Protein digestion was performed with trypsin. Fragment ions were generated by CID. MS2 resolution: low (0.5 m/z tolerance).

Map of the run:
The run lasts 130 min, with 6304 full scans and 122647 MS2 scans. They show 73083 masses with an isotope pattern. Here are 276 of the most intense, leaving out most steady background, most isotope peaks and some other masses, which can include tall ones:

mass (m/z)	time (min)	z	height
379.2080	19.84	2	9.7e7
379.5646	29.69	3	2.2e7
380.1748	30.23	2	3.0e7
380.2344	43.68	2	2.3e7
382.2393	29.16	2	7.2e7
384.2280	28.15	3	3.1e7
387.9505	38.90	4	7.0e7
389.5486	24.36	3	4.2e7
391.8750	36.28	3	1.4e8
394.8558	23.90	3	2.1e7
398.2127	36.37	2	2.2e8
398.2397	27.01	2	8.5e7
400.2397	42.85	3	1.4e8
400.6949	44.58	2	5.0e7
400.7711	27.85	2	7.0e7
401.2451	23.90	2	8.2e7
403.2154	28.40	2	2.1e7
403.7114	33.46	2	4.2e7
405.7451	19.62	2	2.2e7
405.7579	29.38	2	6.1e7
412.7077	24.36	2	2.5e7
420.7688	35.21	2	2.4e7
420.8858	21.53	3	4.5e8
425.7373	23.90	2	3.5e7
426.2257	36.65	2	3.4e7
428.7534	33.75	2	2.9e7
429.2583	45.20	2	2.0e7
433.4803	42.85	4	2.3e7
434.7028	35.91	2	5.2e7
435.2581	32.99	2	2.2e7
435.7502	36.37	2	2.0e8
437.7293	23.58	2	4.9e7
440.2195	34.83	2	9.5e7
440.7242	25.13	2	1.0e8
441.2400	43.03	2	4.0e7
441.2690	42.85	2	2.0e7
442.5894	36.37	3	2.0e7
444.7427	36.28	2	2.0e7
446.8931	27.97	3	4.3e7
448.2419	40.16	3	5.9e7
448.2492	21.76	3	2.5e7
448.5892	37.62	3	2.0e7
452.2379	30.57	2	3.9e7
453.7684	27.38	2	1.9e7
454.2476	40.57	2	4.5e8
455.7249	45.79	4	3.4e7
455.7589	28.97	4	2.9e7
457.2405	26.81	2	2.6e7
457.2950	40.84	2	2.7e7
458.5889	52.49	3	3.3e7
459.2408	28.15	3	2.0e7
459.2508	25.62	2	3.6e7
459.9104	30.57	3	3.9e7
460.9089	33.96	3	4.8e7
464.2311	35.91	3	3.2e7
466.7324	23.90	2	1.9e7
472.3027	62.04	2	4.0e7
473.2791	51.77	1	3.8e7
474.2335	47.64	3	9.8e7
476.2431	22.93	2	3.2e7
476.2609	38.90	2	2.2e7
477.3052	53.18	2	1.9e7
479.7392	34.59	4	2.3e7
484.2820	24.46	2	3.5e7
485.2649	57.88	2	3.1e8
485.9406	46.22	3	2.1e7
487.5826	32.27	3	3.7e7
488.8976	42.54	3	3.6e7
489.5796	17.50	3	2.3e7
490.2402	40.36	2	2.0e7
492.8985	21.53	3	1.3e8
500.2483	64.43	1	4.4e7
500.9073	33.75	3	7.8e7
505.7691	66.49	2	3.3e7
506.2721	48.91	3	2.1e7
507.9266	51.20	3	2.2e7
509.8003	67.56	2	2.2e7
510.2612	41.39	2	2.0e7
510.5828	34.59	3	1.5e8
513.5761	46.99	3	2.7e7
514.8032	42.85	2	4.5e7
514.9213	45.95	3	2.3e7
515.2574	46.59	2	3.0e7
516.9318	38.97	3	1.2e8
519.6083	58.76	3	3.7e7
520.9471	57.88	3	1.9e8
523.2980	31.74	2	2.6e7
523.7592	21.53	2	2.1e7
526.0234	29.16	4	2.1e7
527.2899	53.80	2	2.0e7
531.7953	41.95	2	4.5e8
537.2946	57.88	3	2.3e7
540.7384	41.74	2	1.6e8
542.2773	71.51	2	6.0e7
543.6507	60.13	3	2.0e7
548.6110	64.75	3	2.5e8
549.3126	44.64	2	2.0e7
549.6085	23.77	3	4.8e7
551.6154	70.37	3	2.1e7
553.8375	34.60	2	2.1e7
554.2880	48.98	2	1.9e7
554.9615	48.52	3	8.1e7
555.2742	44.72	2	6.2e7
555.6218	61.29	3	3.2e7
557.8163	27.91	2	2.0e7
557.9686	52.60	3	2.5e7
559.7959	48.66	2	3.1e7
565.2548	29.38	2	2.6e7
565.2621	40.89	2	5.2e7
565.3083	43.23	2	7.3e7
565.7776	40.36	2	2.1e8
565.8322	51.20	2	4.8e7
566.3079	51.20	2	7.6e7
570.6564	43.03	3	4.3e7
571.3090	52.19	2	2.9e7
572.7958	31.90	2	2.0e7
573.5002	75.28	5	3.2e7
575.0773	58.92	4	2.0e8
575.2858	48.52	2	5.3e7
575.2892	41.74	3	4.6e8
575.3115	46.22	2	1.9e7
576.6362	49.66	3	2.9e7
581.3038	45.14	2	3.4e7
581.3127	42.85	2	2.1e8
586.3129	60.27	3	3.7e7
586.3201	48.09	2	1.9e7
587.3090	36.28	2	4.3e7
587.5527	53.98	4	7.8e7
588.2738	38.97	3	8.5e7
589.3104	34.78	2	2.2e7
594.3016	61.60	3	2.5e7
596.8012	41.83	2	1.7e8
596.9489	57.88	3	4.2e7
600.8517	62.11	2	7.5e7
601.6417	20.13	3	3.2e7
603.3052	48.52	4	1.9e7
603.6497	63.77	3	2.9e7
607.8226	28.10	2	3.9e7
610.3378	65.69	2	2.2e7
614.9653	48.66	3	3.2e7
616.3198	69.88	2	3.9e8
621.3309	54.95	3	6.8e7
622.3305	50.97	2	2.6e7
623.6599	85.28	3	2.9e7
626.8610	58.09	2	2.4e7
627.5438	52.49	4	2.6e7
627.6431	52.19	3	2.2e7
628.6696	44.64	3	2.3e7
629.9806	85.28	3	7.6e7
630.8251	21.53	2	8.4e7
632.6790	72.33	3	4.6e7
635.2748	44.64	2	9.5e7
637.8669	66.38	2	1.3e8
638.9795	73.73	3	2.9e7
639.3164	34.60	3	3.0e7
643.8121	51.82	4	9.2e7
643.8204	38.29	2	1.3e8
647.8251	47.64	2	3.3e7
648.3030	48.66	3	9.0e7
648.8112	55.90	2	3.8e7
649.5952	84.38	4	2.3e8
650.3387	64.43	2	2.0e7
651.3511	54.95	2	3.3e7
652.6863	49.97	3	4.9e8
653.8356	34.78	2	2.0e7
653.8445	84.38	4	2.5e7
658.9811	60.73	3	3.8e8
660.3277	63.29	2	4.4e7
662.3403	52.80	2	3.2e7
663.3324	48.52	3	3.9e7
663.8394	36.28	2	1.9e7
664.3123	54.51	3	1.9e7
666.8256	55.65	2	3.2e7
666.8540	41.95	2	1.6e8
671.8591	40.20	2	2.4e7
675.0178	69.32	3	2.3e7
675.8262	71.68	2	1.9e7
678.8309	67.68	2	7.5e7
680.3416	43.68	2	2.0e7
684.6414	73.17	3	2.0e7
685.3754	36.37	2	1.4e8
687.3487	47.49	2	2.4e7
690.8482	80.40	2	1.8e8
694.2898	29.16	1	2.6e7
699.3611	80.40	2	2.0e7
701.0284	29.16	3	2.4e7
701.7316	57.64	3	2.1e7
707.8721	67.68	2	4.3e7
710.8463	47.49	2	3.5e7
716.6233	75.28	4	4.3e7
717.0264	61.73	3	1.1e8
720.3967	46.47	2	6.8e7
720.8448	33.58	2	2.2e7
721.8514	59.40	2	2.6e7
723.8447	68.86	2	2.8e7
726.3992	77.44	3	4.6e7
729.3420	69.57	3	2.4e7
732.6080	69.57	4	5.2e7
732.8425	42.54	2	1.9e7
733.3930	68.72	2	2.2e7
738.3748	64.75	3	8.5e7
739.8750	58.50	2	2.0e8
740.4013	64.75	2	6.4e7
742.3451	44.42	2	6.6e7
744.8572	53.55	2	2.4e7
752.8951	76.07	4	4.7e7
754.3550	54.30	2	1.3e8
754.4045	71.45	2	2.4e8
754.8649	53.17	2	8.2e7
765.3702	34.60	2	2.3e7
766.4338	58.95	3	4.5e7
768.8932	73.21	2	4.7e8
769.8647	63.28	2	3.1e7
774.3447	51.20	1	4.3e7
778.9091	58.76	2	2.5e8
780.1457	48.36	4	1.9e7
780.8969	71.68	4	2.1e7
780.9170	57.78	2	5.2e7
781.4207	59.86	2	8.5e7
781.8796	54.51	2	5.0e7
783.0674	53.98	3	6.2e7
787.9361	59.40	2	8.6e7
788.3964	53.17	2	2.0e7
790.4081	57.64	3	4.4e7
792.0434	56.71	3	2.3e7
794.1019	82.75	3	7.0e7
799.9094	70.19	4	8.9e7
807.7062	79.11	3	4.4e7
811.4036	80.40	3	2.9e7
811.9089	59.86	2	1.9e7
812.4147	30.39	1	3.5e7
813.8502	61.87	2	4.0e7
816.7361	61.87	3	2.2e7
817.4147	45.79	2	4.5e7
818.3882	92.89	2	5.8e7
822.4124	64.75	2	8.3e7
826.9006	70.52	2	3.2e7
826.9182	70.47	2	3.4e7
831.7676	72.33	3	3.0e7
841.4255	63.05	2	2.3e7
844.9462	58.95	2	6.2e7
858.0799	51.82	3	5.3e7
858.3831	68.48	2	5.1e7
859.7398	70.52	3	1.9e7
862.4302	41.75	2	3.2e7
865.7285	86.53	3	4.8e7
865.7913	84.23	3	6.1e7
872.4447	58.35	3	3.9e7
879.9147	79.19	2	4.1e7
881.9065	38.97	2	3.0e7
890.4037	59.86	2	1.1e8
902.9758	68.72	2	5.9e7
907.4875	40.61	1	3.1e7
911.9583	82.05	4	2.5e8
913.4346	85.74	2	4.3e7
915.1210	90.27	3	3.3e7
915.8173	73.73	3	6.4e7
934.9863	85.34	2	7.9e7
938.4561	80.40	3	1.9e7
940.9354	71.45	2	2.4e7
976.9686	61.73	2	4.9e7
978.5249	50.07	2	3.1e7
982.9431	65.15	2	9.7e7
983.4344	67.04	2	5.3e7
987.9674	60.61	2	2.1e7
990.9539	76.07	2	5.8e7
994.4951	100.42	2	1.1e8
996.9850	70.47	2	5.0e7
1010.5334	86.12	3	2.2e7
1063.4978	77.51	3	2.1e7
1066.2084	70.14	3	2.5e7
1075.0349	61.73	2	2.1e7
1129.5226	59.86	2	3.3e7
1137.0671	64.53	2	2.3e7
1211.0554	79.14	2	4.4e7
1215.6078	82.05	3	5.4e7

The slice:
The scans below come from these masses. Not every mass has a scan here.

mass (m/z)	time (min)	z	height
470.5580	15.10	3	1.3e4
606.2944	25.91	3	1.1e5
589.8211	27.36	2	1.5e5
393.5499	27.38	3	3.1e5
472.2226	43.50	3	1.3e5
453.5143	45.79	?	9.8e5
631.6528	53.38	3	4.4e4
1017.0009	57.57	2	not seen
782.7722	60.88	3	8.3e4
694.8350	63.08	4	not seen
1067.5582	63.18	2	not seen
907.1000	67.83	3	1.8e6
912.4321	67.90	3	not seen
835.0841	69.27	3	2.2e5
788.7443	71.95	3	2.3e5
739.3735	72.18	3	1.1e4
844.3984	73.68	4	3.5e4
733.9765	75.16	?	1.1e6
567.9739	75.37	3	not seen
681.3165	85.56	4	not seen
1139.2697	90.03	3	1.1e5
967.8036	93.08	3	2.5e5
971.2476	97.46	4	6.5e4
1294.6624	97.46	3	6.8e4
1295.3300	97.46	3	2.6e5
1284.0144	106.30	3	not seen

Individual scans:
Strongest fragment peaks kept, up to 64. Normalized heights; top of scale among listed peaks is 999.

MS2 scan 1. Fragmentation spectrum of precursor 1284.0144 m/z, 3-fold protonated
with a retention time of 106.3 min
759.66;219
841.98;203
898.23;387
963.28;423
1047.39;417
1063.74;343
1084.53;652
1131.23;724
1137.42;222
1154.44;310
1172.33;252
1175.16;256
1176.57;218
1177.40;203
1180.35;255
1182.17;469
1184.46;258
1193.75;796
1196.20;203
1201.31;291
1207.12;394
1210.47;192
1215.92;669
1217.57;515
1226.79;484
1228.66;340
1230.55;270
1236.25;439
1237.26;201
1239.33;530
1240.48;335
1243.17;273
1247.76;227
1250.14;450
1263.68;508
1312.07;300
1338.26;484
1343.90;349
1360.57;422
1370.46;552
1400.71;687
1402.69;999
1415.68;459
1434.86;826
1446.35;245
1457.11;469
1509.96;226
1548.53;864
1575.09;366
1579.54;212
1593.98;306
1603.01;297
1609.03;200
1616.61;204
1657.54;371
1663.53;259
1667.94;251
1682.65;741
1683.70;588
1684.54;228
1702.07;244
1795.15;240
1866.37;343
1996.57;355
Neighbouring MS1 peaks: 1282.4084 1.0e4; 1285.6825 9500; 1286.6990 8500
Peptide: FGIRDDMVLPFEPVPVLEIPGIGNLPAVTVC(cam)DELK
Certainty: high, 90%
Peak assignments: 963.28 y8; 1131.23 y10; 1415.68 y13; 1682.65 y16; 841.98 y16^2; 898.23 y17^2; 1402.69 y26^2; 1047.39 b9; 759.66 b13^2; 1616.61 b14; 1084.53 b19^2; 1360.57 b25^2; 1593.98 b30^2; 1215.92 y23^2 or y33^3; 1683.70 y16 iso1

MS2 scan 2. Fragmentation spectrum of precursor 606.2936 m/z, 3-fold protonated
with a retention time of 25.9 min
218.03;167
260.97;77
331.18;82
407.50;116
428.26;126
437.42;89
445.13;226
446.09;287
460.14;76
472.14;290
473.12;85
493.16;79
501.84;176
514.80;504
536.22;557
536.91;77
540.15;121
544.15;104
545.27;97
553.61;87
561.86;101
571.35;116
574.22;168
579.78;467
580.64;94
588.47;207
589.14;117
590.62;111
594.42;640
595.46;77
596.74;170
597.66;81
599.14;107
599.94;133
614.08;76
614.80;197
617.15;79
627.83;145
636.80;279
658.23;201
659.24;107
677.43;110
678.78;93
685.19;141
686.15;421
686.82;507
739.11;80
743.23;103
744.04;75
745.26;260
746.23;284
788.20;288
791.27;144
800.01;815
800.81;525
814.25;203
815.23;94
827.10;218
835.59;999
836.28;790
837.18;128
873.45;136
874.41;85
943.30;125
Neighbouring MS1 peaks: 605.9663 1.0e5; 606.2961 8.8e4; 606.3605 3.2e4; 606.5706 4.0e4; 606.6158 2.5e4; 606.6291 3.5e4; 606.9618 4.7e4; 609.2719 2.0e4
Peptide: RQAEEAEEQSNVN(deam)LAK
Certainty: low, 45%
Not ruled out: RQAEEAEEQSNVNLAK selected as M+1 (very low, 30%); RQAEEAEEQSN(deam)VNLAK (very low, 15%)
Peak assignments under the best match: 218.03 y2; 331.18 y3; 446.09 y4; 746.23 y7; 614.08 b5; 685.19 b6; 814.25 b7; 943.30 b8; 472.14 b8^2; 536.22 b9^2; 579.78 b10^2; 636.80 b11^2; 686.15 b12^2; 800.01 b14^2; 835.59 b15^2; 493.16 y9-H2O^2; 627.83 b11-H2O^2; 815.23 b7 iso1

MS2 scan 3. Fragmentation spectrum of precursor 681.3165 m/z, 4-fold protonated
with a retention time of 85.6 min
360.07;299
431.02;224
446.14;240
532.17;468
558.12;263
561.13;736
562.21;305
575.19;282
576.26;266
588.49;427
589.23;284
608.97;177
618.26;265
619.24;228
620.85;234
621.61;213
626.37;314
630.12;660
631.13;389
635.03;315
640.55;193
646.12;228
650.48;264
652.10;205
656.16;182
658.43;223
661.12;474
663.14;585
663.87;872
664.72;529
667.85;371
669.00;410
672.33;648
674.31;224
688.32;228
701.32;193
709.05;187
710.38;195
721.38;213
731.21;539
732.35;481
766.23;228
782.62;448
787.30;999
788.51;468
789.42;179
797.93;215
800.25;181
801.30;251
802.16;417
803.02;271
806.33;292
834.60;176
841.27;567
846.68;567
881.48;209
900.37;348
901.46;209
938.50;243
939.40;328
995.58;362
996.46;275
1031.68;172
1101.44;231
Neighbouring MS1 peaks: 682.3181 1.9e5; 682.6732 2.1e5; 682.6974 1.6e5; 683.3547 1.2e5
Peptide: AIMTYVSCFYHAFAGAEQAETAANR
Certainty: high, 90%
Peak assignments: 360.07 y3; 431.02 y4; 532.17 y5; 661.12 y6; 846.68 y23^3; 766.23 b7; 1031.68 b19^2

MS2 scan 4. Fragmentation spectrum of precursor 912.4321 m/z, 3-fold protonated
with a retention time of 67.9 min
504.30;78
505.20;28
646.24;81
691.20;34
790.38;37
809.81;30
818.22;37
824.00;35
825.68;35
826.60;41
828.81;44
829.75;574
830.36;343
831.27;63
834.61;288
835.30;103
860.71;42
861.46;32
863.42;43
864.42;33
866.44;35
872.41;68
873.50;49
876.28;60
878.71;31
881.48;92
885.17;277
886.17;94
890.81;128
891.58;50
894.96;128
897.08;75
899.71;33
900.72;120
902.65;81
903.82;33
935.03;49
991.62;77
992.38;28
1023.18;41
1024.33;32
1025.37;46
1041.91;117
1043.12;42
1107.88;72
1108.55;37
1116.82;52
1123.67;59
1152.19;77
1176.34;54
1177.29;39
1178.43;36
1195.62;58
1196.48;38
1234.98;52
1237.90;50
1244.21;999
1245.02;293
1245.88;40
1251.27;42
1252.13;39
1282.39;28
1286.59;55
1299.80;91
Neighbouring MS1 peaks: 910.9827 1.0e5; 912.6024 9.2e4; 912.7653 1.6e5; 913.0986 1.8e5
Peptide: M(ox)TPSGYTLDQCIQTGVDNPGHPFIK
Certainty: high, 85%
Not ruled out: other (very low, 15%)
Peak assignments: 504.30 y4; 935.03 y17^2; 991.62 y18^2; 1041.91 y19^2; 1152.19 y21^2; 1244.21 y23^2; 829.75 y23^3; 505.20 y4 iso1

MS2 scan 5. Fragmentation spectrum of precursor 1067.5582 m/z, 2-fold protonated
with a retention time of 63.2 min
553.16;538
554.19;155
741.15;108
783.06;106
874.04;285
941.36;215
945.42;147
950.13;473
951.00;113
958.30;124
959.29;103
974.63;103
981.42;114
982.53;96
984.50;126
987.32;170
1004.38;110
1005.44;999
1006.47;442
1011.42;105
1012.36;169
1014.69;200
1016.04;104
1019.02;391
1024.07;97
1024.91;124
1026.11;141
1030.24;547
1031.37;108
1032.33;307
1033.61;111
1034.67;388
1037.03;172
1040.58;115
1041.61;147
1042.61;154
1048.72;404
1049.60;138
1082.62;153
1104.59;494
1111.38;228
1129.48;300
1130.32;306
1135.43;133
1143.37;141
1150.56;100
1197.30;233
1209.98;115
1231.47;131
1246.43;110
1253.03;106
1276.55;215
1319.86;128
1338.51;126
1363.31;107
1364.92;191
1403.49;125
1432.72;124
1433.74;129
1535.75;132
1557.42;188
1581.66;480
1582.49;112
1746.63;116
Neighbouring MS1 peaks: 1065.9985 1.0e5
Peptide: ETSAPSEGVTAVPLEIPPSPR
Certainty: high, 90%
Peak assignments: 553.16 y5; 1005.44 y9; 1104.59 y10; 1276.55 y12; 1432.72 y14; 1030.24 b11; 1129.48 b12; 1581.66 b16; 741.15 b8-H2O; 941.36 b10-H2O; 1012.36 b11-H2O; 1111.38 b12-H2O; 554.19 y5 iso1; 1006.47 y9 iso1; 1031.37 b11 iso1; 1433.74 y14 iso1; 1582.49 b16 iso1

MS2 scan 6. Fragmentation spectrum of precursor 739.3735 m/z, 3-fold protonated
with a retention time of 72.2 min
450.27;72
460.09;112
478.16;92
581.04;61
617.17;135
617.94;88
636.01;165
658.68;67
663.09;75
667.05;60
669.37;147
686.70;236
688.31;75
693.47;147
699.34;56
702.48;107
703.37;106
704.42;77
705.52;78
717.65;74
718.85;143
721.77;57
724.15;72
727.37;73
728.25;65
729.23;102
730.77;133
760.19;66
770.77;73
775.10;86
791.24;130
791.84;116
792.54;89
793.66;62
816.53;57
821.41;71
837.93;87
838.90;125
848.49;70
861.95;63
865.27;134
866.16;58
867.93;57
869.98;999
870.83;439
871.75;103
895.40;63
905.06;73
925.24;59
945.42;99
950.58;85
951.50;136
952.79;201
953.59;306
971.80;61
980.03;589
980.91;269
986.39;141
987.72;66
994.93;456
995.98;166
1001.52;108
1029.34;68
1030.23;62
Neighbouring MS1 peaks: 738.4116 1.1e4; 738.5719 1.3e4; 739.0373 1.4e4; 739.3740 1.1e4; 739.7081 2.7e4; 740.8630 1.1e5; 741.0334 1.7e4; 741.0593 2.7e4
Peptide: TGVGYPQLSAVIECADSAHGLK
Certainty: high, 90%
Peak assignments: 727.37 y7; 821.41 y16^2; 869.98 y17^2; 951.50 y18^2; 980.03 y19^2; 478.16 b5; 816.53 b8; 950.58 b19^2

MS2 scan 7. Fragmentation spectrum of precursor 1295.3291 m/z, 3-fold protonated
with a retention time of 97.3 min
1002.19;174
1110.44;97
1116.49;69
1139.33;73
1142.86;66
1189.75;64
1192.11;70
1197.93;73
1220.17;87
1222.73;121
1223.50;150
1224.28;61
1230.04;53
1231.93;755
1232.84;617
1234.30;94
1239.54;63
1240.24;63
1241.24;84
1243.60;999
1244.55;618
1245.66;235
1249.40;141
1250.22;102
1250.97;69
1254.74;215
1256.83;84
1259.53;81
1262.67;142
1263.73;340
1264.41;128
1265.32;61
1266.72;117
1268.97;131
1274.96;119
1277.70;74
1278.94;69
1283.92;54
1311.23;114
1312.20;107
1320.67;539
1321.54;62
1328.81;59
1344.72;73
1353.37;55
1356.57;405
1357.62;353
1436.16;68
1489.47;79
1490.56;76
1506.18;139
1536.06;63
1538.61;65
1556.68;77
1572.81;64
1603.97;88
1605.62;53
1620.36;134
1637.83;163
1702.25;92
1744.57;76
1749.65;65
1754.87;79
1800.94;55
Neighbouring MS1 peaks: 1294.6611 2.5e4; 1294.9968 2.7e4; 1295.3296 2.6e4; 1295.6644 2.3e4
Peptide: unassigned

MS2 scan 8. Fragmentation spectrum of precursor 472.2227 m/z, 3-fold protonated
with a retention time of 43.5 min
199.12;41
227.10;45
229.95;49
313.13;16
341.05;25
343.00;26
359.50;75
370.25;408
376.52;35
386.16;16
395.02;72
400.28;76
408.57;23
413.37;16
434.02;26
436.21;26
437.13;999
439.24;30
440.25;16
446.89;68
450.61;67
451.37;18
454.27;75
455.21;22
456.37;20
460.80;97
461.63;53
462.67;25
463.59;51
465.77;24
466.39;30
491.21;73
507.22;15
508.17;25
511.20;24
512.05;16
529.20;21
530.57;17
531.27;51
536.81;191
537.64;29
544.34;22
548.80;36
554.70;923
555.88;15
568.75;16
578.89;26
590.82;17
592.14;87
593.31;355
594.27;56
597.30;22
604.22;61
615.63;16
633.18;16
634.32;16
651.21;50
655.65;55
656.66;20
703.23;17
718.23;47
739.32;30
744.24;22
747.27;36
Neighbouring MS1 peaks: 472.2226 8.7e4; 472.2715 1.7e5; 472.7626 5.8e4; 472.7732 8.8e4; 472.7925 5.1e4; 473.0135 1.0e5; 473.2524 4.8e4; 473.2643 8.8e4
Peptide: NDLGHPFCENLR
Certainty: high, 90%
Peak assignments: 531.27 y4; 536.81 y9^2; 593.31 y10^2; 229.95 b2; 343.00 b3

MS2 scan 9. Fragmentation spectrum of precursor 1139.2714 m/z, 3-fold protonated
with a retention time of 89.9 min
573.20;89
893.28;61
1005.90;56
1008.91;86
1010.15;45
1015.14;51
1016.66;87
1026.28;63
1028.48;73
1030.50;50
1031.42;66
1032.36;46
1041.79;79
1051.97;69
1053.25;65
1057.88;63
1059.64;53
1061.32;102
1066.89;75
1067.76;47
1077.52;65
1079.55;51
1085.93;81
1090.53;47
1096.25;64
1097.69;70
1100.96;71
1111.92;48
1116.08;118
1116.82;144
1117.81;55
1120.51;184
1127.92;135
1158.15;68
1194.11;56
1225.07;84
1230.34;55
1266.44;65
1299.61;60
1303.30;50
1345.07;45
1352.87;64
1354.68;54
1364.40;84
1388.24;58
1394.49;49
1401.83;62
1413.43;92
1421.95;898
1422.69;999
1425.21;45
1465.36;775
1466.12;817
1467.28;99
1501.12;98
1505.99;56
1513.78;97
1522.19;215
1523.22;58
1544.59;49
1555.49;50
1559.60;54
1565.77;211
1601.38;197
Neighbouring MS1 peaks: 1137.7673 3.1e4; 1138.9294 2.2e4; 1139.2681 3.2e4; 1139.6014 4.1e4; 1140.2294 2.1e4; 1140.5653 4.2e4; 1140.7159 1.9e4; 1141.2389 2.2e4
Peptide: TLASLSPETSLFIIASKTFTTQETITNAETAK selected as M+1
Certainty: low, 55%
Not ruled out: TLASLSPETSLFIIASKTFTTQ(deam)ETITNAETAK (very low, 20%); other (very low, 25%)
Peak assignments under the best match: 1077.52 y10; 1158.15 y21^2; 1421.95 y26^2; 1465.36 y27^2; 1522.19 y28^2; 1565.77 y29^2; 573.20 b6; 1364.40 y25-H2O^2; 1225.07 b23-H2O^2

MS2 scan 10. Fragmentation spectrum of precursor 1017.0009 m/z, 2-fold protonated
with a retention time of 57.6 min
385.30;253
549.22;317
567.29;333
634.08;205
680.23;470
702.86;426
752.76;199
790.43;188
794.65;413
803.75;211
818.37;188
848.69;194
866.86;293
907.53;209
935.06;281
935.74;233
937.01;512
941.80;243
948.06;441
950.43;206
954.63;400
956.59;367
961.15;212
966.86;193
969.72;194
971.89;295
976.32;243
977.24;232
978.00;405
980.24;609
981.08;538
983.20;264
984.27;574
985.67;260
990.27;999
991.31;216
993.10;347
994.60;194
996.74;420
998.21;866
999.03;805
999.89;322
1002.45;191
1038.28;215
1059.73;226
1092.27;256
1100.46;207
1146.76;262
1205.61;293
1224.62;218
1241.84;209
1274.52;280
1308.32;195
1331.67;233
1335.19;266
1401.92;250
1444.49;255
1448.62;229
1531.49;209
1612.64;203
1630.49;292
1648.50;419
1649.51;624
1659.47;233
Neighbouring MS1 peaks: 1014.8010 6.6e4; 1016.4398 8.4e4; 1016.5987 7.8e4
Peptide: GLEQETTSSGSQGWTVPIR
Certainty: high, 90%
Peak assignments: 385.30 y3; 956.59 y8; 1100.46 y10; 1274.52 y12; 990.27 b10; 1205.61 b12; 1448.62 b14; 1648.50 b16; 1531.49 b15-H2O; 818.37 a8; 991.31 b10 iso1

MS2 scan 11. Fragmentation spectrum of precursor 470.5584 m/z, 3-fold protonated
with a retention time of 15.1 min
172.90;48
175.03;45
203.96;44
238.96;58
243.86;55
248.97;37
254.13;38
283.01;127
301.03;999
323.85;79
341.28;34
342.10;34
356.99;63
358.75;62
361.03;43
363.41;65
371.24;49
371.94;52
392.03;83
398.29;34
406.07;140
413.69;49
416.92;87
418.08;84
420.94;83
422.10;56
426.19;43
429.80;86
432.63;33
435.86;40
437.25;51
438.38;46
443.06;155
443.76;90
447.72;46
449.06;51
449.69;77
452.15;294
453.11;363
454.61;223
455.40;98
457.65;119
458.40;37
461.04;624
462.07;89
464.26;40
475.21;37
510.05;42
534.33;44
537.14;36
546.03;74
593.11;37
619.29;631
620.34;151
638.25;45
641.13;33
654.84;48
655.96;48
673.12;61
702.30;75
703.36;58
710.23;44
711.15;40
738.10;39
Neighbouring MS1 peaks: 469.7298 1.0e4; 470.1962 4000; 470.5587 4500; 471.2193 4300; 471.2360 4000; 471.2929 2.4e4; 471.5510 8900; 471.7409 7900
Peptide: unassigned

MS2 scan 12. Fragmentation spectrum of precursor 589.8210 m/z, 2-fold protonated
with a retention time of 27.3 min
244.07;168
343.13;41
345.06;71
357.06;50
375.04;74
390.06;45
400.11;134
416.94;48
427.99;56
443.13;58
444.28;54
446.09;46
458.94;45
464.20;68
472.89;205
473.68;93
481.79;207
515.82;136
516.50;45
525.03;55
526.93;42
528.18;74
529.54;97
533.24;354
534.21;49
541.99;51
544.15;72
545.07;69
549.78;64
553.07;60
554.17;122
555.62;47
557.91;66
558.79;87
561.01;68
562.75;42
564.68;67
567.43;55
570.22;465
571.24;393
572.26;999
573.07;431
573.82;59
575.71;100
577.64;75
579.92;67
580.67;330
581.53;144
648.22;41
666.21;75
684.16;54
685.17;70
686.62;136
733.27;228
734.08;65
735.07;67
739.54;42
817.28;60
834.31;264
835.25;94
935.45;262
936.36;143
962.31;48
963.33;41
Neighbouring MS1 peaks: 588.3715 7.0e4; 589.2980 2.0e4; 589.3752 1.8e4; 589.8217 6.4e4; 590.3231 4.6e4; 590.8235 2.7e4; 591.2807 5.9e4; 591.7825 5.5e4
Peptide: ICQTYGLRPK
Certainty: very high, 99%
Peak assignments: 244.07 y2; 400.11 y3; 570.22 y5; 733.27 y6; 834.31 y7; 962.31 y8; 481.79 y8^2; 533.24 y9^2; 345.06 b3; 446.09 b4; 666.21 b6; 935.45 b8; 817.28 y7-NH3; 427.99 b4-H2O; 648.22 b6-H2O; 580.67 precursor-H2O^2; 734.08 y6 iso1; 835.25 y7 iso1; 936.36 b8 iso1

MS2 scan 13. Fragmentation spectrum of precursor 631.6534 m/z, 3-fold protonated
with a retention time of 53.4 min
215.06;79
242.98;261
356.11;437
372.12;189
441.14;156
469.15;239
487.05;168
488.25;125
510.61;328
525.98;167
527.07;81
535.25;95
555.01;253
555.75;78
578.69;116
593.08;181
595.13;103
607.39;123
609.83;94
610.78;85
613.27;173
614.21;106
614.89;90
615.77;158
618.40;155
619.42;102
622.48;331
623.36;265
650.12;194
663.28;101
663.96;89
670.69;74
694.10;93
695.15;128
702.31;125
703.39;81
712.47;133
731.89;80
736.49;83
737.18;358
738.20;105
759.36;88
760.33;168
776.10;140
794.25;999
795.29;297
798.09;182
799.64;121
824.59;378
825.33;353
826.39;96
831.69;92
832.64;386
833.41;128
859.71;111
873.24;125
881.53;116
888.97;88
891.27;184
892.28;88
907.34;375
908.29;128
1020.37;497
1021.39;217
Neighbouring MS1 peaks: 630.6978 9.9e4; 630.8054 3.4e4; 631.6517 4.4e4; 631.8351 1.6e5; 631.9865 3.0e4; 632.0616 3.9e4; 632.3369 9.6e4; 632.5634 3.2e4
Peptide: MLEDERVPVSFVQSEK
Certainty: high, 90%
Peak assignments: 737.18 y6; 1020.37 y9; 510.61 y9^2; 760.33 y13^2; 825.33 y14^2; 881.53 y15^2; 873.24 b7; 535.25 b9^2; 578.69 b10^2; 356.11 b3-H2O; 738.20 y6 iso1; 1021.39 y9 iso1

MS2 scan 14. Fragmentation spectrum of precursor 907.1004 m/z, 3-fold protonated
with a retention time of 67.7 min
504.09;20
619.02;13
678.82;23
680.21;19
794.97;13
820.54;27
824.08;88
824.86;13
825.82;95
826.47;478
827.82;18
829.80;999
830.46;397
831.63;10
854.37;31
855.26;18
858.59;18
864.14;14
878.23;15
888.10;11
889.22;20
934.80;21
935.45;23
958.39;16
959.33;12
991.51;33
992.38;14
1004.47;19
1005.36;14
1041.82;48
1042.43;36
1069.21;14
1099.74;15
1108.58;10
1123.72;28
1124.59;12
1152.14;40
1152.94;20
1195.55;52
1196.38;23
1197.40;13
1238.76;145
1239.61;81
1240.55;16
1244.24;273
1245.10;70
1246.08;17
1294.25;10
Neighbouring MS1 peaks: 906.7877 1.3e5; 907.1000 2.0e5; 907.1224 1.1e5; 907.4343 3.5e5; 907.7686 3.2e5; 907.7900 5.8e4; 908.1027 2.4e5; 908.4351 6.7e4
Relative to scan 4, this peptide measures about 16.00 Da lighter. The peaks in common include scan 4's y17^2, y18^2, y21^2, y23^2 and y23^3.
Peptide: MTPSGYTLDQCIQTGVDNPGHPFIK
Certainty: high, 90%
Peak assignments: 935.45 y17^2; 991.51 y18^2; 1042.43 y19^2; 1152.14 y21^2; 1195.55 y22^2; 1244.24 y23^2; 829.80 y23^3; 824.08 y23-H2O^3 or y23-NH3^3

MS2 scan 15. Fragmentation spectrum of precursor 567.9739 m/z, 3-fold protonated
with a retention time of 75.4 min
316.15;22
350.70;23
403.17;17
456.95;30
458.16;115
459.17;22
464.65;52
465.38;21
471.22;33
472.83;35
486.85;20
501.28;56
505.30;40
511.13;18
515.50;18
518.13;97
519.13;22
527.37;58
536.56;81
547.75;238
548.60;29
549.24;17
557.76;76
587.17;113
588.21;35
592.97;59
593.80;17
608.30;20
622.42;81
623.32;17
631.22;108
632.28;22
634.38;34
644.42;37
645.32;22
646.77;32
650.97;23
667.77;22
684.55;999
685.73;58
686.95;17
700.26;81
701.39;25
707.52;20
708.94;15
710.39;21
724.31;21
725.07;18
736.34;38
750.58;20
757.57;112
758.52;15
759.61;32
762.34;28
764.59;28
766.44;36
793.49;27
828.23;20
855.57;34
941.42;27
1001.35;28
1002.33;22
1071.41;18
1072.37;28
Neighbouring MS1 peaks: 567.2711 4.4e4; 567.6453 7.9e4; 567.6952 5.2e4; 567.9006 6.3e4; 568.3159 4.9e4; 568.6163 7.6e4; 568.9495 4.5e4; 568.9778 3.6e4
Peptide: VTKEEWDIIEGLIR(cit)
Certainty: low, 50%
Not ruled out: AVFVDLEPTVIDEVR (very low, 10%); other (low, 40%)
Peak assignments under the best match: 465.38 y8^2; 458.16 b4; 587.17 b5; 1001.35 b8; 557.76 b9^2; 622.42 b10^2; 650.97 b11^2; 707.52 b12^2; 1002.33 b8 iso1

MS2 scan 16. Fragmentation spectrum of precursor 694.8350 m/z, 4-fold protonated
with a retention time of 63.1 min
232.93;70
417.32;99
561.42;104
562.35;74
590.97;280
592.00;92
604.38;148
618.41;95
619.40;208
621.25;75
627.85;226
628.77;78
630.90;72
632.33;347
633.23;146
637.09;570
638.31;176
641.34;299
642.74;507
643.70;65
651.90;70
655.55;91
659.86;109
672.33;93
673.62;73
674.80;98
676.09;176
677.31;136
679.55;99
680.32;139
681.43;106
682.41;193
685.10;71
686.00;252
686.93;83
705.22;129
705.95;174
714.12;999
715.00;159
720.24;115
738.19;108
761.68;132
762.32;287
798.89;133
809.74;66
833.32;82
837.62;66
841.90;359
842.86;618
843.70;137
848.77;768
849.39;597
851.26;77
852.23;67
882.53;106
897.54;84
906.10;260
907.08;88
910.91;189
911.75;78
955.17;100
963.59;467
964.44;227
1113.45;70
Peptide: MTPSGYTLDQC(cam)IQTGVDNPGHPFIK
Certainty: very high, 99%
Peak assignments: 590.97 y11^2; 705.22 y13^2; 841.90 y15^2; 906.10 y16^2; 963.59 y17^2; 642.74 y17^3; 714.12 y19^3; 848.77 y23^3; 882.53 y24^3; 232.93 b2; 417.32 b4; 637.09 b6; 738.19 b7; 851.26 b8; 798.89 b14^2; 632.33 y12-H2O^2; 720.24 b7-H2O; 641.34 y5 or y12^2; 680.32 y6-H2O or y18^3

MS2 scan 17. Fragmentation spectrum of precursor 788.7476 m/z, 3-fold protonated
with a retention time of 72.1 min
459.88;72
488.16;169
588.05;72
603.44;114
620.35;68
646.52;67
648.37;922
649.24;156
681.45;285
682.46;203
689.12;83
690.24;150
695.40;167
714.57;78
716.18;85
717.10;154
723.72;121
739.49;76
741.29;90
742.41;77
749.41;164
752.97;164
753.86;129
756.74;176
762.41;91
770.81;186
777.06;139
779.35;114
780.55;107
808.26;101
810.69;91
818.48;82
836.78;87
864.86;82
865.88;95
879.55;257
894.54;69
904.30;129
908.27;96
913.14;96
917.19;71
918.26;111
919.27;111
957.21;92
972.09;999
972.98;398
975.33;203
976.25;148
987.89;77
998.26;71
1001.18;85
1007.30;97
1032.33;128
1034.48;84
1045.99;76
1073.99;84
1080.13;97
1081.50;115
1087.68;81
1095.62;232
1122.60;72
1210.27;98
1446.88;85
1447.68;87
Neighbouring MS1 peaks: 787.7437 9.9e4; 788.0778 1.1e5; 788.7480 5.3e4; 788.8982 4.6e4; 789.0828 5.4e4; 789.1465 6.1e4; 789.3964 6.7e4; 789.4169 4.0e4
Peptide: RDIVFLVDGSSSLGPSNFNAIR
Certainty: high, 90%
Peak assignments: 620.35 y5; 459.88 y8^2; 975.33 y9; 1446.88 b14; 1095.62 b21^2 or y21-H2O^2; 976.25 y9 iso1

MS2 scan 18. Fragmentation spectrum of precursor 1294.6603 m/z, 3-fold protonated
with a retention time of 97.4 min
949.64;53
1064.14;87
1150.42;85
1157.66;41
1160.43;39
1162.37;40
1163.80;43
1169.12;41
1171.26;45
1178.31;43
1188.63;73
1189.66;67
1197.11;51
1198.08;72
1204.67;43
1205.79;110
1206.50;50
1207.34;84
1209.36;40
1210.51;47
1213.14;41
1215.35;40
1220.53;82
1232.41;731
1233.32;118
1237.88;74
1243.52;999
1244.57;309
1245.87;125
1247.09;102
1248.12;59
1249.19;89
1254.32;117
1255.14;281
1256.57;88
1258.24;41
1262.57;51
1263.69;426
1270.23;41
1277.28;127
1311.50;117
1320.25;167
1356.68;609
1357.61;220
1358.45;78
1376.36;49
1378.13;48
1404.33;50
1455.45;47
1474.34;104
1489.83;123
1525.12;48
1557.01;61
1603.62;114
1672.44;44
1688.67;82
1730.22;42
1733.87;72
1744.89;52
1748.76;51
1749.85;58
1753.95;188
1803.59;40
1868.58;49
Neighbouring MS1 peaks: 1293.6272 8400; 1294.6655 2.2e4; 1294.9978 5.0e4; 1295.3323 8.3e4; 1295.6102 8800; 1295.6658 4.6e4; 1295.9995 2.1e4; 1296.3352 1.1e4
Peptide: DSEDVYNLKNPTLFIFAENDTVIPLEQVSTLTQK
Certainty: high, 90%
Peak assignments: 1243.52 y11; 1356.68 y12; 1197.11 y21^2; 1256.57 y33^3; 1064.14 b9; 1263.69 b22^2; 1320.25 b23^2; 1489.83 b26^2; 1603.62 b28^2; 1753.95 b31^2; 1160.43 b10-H2O; 1150.42 a10; 1311.50 b23-NH3^2 or b23-H2O^2; 1688.67 b30-H2O^2 or b30-NH3^2; 1244.57 y11 iso1; 1357.61 y12 iso1

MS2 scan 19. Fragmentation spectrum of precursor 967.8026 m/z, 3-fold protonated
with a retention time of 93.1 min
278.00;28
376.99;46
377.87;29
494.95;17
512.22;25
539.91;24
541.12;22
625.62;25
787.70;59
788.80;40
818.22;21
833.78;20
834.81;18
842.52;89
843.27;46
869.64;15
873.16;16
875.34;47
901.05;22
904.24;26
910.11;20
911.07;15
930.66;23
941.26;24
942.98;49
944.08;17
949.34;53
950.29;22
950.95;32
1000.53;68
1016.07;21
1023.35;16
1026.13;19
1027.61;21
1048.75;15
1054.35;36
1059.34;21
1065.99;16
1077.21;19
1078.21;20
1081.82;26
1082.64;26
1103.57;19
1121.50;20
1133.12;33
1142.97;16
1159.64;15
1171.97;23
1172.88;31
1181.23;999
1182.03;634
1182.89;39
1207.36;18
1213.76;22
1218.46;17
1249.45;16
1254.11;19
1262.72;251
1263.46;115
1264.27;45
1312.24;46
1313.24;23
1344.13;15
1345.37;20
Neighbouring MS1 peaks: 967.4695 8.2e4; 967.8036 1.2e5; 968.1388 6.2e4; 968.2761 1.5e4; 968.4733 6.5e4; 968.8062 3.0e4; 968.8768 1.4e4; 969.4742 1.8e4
Peptide: YNVYPTYDFAC(cam)PIVDSIEGVTHALR selected as M+1
Certainty: very low, 20%
Not ruled out: YN(deam)VYPTYDFAC(cam)PIVDSIEGVTHALR (very low, 10%); other (moderate, 70%)
Peak assignments under the best match: 833.78 y15^2; 942.98 y17^2; 1000.53 y18^2; 1181.23 y21^2; 1312.24 y23^2; 278.00 b2; 910.11 b15^2; 1263.46 b22-NH3^2; 1262.72 y22^2 or b22-H2O^2

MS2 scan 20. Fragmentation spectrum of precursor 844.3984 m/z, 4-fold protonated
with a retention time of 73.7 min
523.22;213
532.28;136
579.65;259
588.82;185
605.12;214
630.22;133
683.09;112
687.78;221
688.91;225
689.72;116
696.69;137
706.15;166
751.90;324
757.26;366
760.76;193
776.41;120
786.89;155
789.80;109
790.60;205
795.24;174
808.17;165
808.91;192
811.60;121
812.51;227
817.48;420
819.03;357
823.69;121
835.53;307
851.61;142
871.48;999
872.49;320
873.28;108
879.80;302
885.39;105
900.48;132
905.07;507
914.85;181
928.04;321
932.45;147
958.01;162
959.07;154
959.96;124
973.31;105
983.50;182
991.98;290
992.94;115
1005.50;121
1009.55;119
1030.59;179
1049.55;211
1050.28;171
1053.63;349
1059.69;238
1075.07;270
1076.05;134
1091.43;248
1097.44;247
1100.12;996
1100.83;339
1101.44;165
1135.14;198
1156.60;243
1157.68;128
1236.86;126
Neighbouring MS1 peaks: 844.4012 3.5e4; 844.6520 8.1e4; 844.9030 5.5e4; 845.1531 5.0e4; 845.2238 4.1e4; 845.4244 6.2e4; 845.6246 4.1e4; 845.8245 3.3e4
Peptide: EGSSHNWQHITDQIGMFCFTGLKPEQVER
Certainty: high, 90%
Peak assignments: 757.26 y6; 885.39 y7; 871.48 y15^2; 928.04 y16^2; 991.98 y17^2; 1049.55 y18^2; 1100.12 y19^2; 532.28 b9^2; 588.82 b10^2; 817.48 b14^2; 1156.60 y10 or y20^2

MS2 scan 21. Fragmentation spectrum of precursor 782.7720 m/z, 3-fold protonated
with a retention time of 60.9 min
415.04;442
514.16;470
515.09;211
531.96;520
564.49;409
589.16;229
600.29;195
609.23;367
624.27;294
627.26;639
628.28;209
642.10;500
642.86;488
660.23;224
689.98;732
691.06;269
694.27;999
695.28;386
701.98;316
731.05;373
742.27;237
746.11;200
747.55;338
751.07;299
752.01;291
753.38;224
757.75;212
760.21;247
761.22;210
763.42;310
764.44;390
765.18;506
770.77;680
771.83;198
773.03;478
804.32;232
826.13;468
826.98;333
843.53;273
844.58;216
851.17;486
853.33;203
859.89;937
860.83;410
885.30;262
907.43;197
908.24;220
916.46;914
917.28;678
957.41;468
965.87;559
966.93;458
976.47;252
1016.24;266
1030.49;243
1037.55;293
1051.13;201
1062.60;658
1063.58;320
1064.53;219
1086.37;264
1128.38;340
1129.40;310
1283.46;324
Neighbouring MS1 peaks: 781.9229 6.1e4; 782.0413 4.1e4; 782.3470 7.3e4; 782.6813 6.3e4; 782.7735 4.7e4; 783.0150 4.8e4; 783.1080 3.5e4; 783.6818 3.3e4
Peptide: unassigned

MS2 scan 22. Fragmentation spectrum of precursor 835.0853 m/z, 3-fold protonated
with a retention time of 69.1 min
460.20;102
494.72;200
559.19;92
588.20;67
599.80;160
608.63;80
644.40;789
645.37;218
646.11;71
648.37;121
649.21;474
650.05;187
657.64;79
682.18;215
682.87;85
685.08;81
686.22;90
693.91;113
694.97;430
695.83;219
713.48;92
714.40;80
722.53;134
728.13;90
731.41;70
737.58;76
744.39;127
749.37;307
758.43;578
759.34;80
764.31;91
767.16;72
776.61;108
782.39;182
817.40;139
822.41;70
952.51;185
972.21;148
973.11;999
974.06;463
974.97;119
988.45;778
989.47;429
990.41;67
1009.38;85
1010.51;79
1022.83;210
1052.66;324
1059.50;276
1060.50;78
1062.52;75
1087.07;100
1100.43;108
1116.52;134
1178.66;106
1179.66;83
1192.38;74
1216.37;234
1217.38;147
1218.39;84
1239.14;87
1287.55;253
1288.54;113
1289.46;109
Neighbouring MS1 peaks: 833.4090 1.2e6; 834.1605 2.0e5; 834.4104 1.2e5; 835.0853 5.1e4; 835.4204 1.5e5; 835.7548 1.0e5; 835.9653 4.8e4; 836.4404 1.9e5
Peptide: ECPEGHVVTYTPMAPGNYLIAIK
Certainty: high, 90%
Peak assignments: 988.45 y9; 494.72 y9^2; 1059.50 y10; 1287.55 y12; 644.40 y12^2; 694.97 y13^2; 776.61 y14^2; 1022.83 y19^2; 952.51 b9; 1216.37 b11; 608.63 b11^2; 758.43 b14^2; 1087.07 b20^2; 817.40 y7-NH3; 599.80 b11-H2O^2; 648.37 b12-H2O^2; 749.37 b14-H2O^2; 989.47 y9 iso1; 1060.50 y10 iso1; 1217.38 b11 iso1; 1288.54 y12 iso1

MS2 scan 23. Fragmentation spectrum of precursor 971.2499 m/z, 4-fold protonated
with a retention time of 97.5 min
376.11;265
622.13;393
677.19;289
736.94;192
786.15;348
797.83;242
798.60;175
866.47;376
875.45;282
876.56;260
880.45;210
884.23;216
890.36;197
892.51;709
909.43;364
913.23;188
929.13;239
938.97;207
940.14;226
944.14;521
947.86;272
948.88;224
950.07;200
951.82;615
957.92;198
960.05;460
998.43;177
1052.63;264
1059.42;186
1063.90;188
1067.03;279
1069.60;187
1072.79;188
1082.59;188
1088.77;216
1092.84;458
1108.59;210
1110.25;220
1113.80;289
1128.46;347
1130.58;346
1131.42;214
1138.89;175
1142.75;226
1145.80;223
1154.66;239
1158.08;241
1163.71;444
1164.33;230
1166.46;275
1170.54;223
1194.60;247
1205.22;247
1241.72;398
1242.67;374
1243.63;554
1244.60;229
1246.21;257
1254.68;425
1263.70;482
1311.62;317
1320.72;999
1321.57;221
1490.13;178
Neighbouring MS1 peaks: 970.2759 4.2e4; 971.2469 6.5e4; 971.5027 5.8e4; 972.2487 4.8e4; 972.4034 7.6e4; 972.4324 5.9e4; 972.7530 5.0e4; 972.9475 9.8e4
Same neutral mass as scan 18, in a different charge state and at about the same time. Shared peaks include scan 18's b22^2, b26^2 and y11.
Peptide: DSEDVYNLKNPTLFIFAENDTVIPLEQVSTLTQK
Certainty: high, 90%
Peak assignments: 376.11 y3; 677.19 y6; 1243.63 y11; 957.92 y17^2; 1067.03 y19^2; 875.45 b15^2; 1163.71 b20^2; 1263.70 b22^2; 1490.13 b26^2; 1154.66 b20-H2O^2; 1205.22 b21-H2O^2; 1254.68 b22-H2O^2; 1244.60 y11 iso1

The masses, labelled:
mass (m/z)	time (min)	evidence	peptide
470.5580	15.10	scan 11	unknown
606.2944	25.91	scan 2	RQAEEAEEQSNVN(deam)LAK (modification uncertain)
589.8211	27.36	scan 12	ICQTYGLRPK
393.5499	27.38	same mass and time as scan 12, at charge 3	ICQTYGLRPK
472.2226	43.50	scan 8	NDLGHPFCENLR
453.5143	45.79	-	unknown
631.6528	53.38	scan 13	MLEDERVPVSFVQSEK
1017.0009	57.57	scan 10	GLEQETTSSGSQGWTVPIR
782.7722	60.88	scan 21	unknown
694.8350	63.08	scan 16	MTPSGYTLDQC(cam)IQTGVDNPGHPFIK
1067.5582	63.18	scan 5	ETSAPSEGVTAVPLEIPPSPR
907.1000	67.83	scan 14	MTPSGYTLDQCIQTGVDNPGHPFIK
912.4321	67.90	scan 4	M(ox)TPSGYTLDQCIQTGVDNPGHPFIK
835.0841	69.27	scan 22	ECPEGHVVTYTPMAPGNYLIAIK
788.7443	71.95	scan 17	RDIVFLVDGSSSLGPSNFNAIR
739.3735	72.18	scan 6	TGVGYPQLSAVIECADSAHGLK
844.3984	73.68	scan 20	EGSSHNWQHITDQIGMFCFTGLKPEQVER
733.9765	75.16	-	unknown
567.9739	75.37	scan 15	VTKEEWDIIEGLIR(cit) (only a guess)
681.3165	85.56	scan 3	AIMTYVSCFYHAFAGAEQAETAANR
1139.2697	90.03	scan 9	TLASLSPETSLFIIASKTFTTQETITNAETAK selected as M+1 (uncertain)
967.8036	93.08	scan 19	YNVYPTYDFAC(cam)PIVDSIEGVTHALR selected as M+1 (only a guess)
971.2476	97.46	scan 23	DSEDVYNLKNPTLFIFAENDTVIPLEQVSTLTQK
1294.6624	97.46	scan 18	DSEDVYNLKNPTLFIFAENDTVIPLEQVSTLTQK
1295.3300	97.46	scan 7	unknown
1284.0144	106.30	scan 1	FGIRDDMVLPFEPVPVLEIPGIGNLPAVTVC(cam)DELK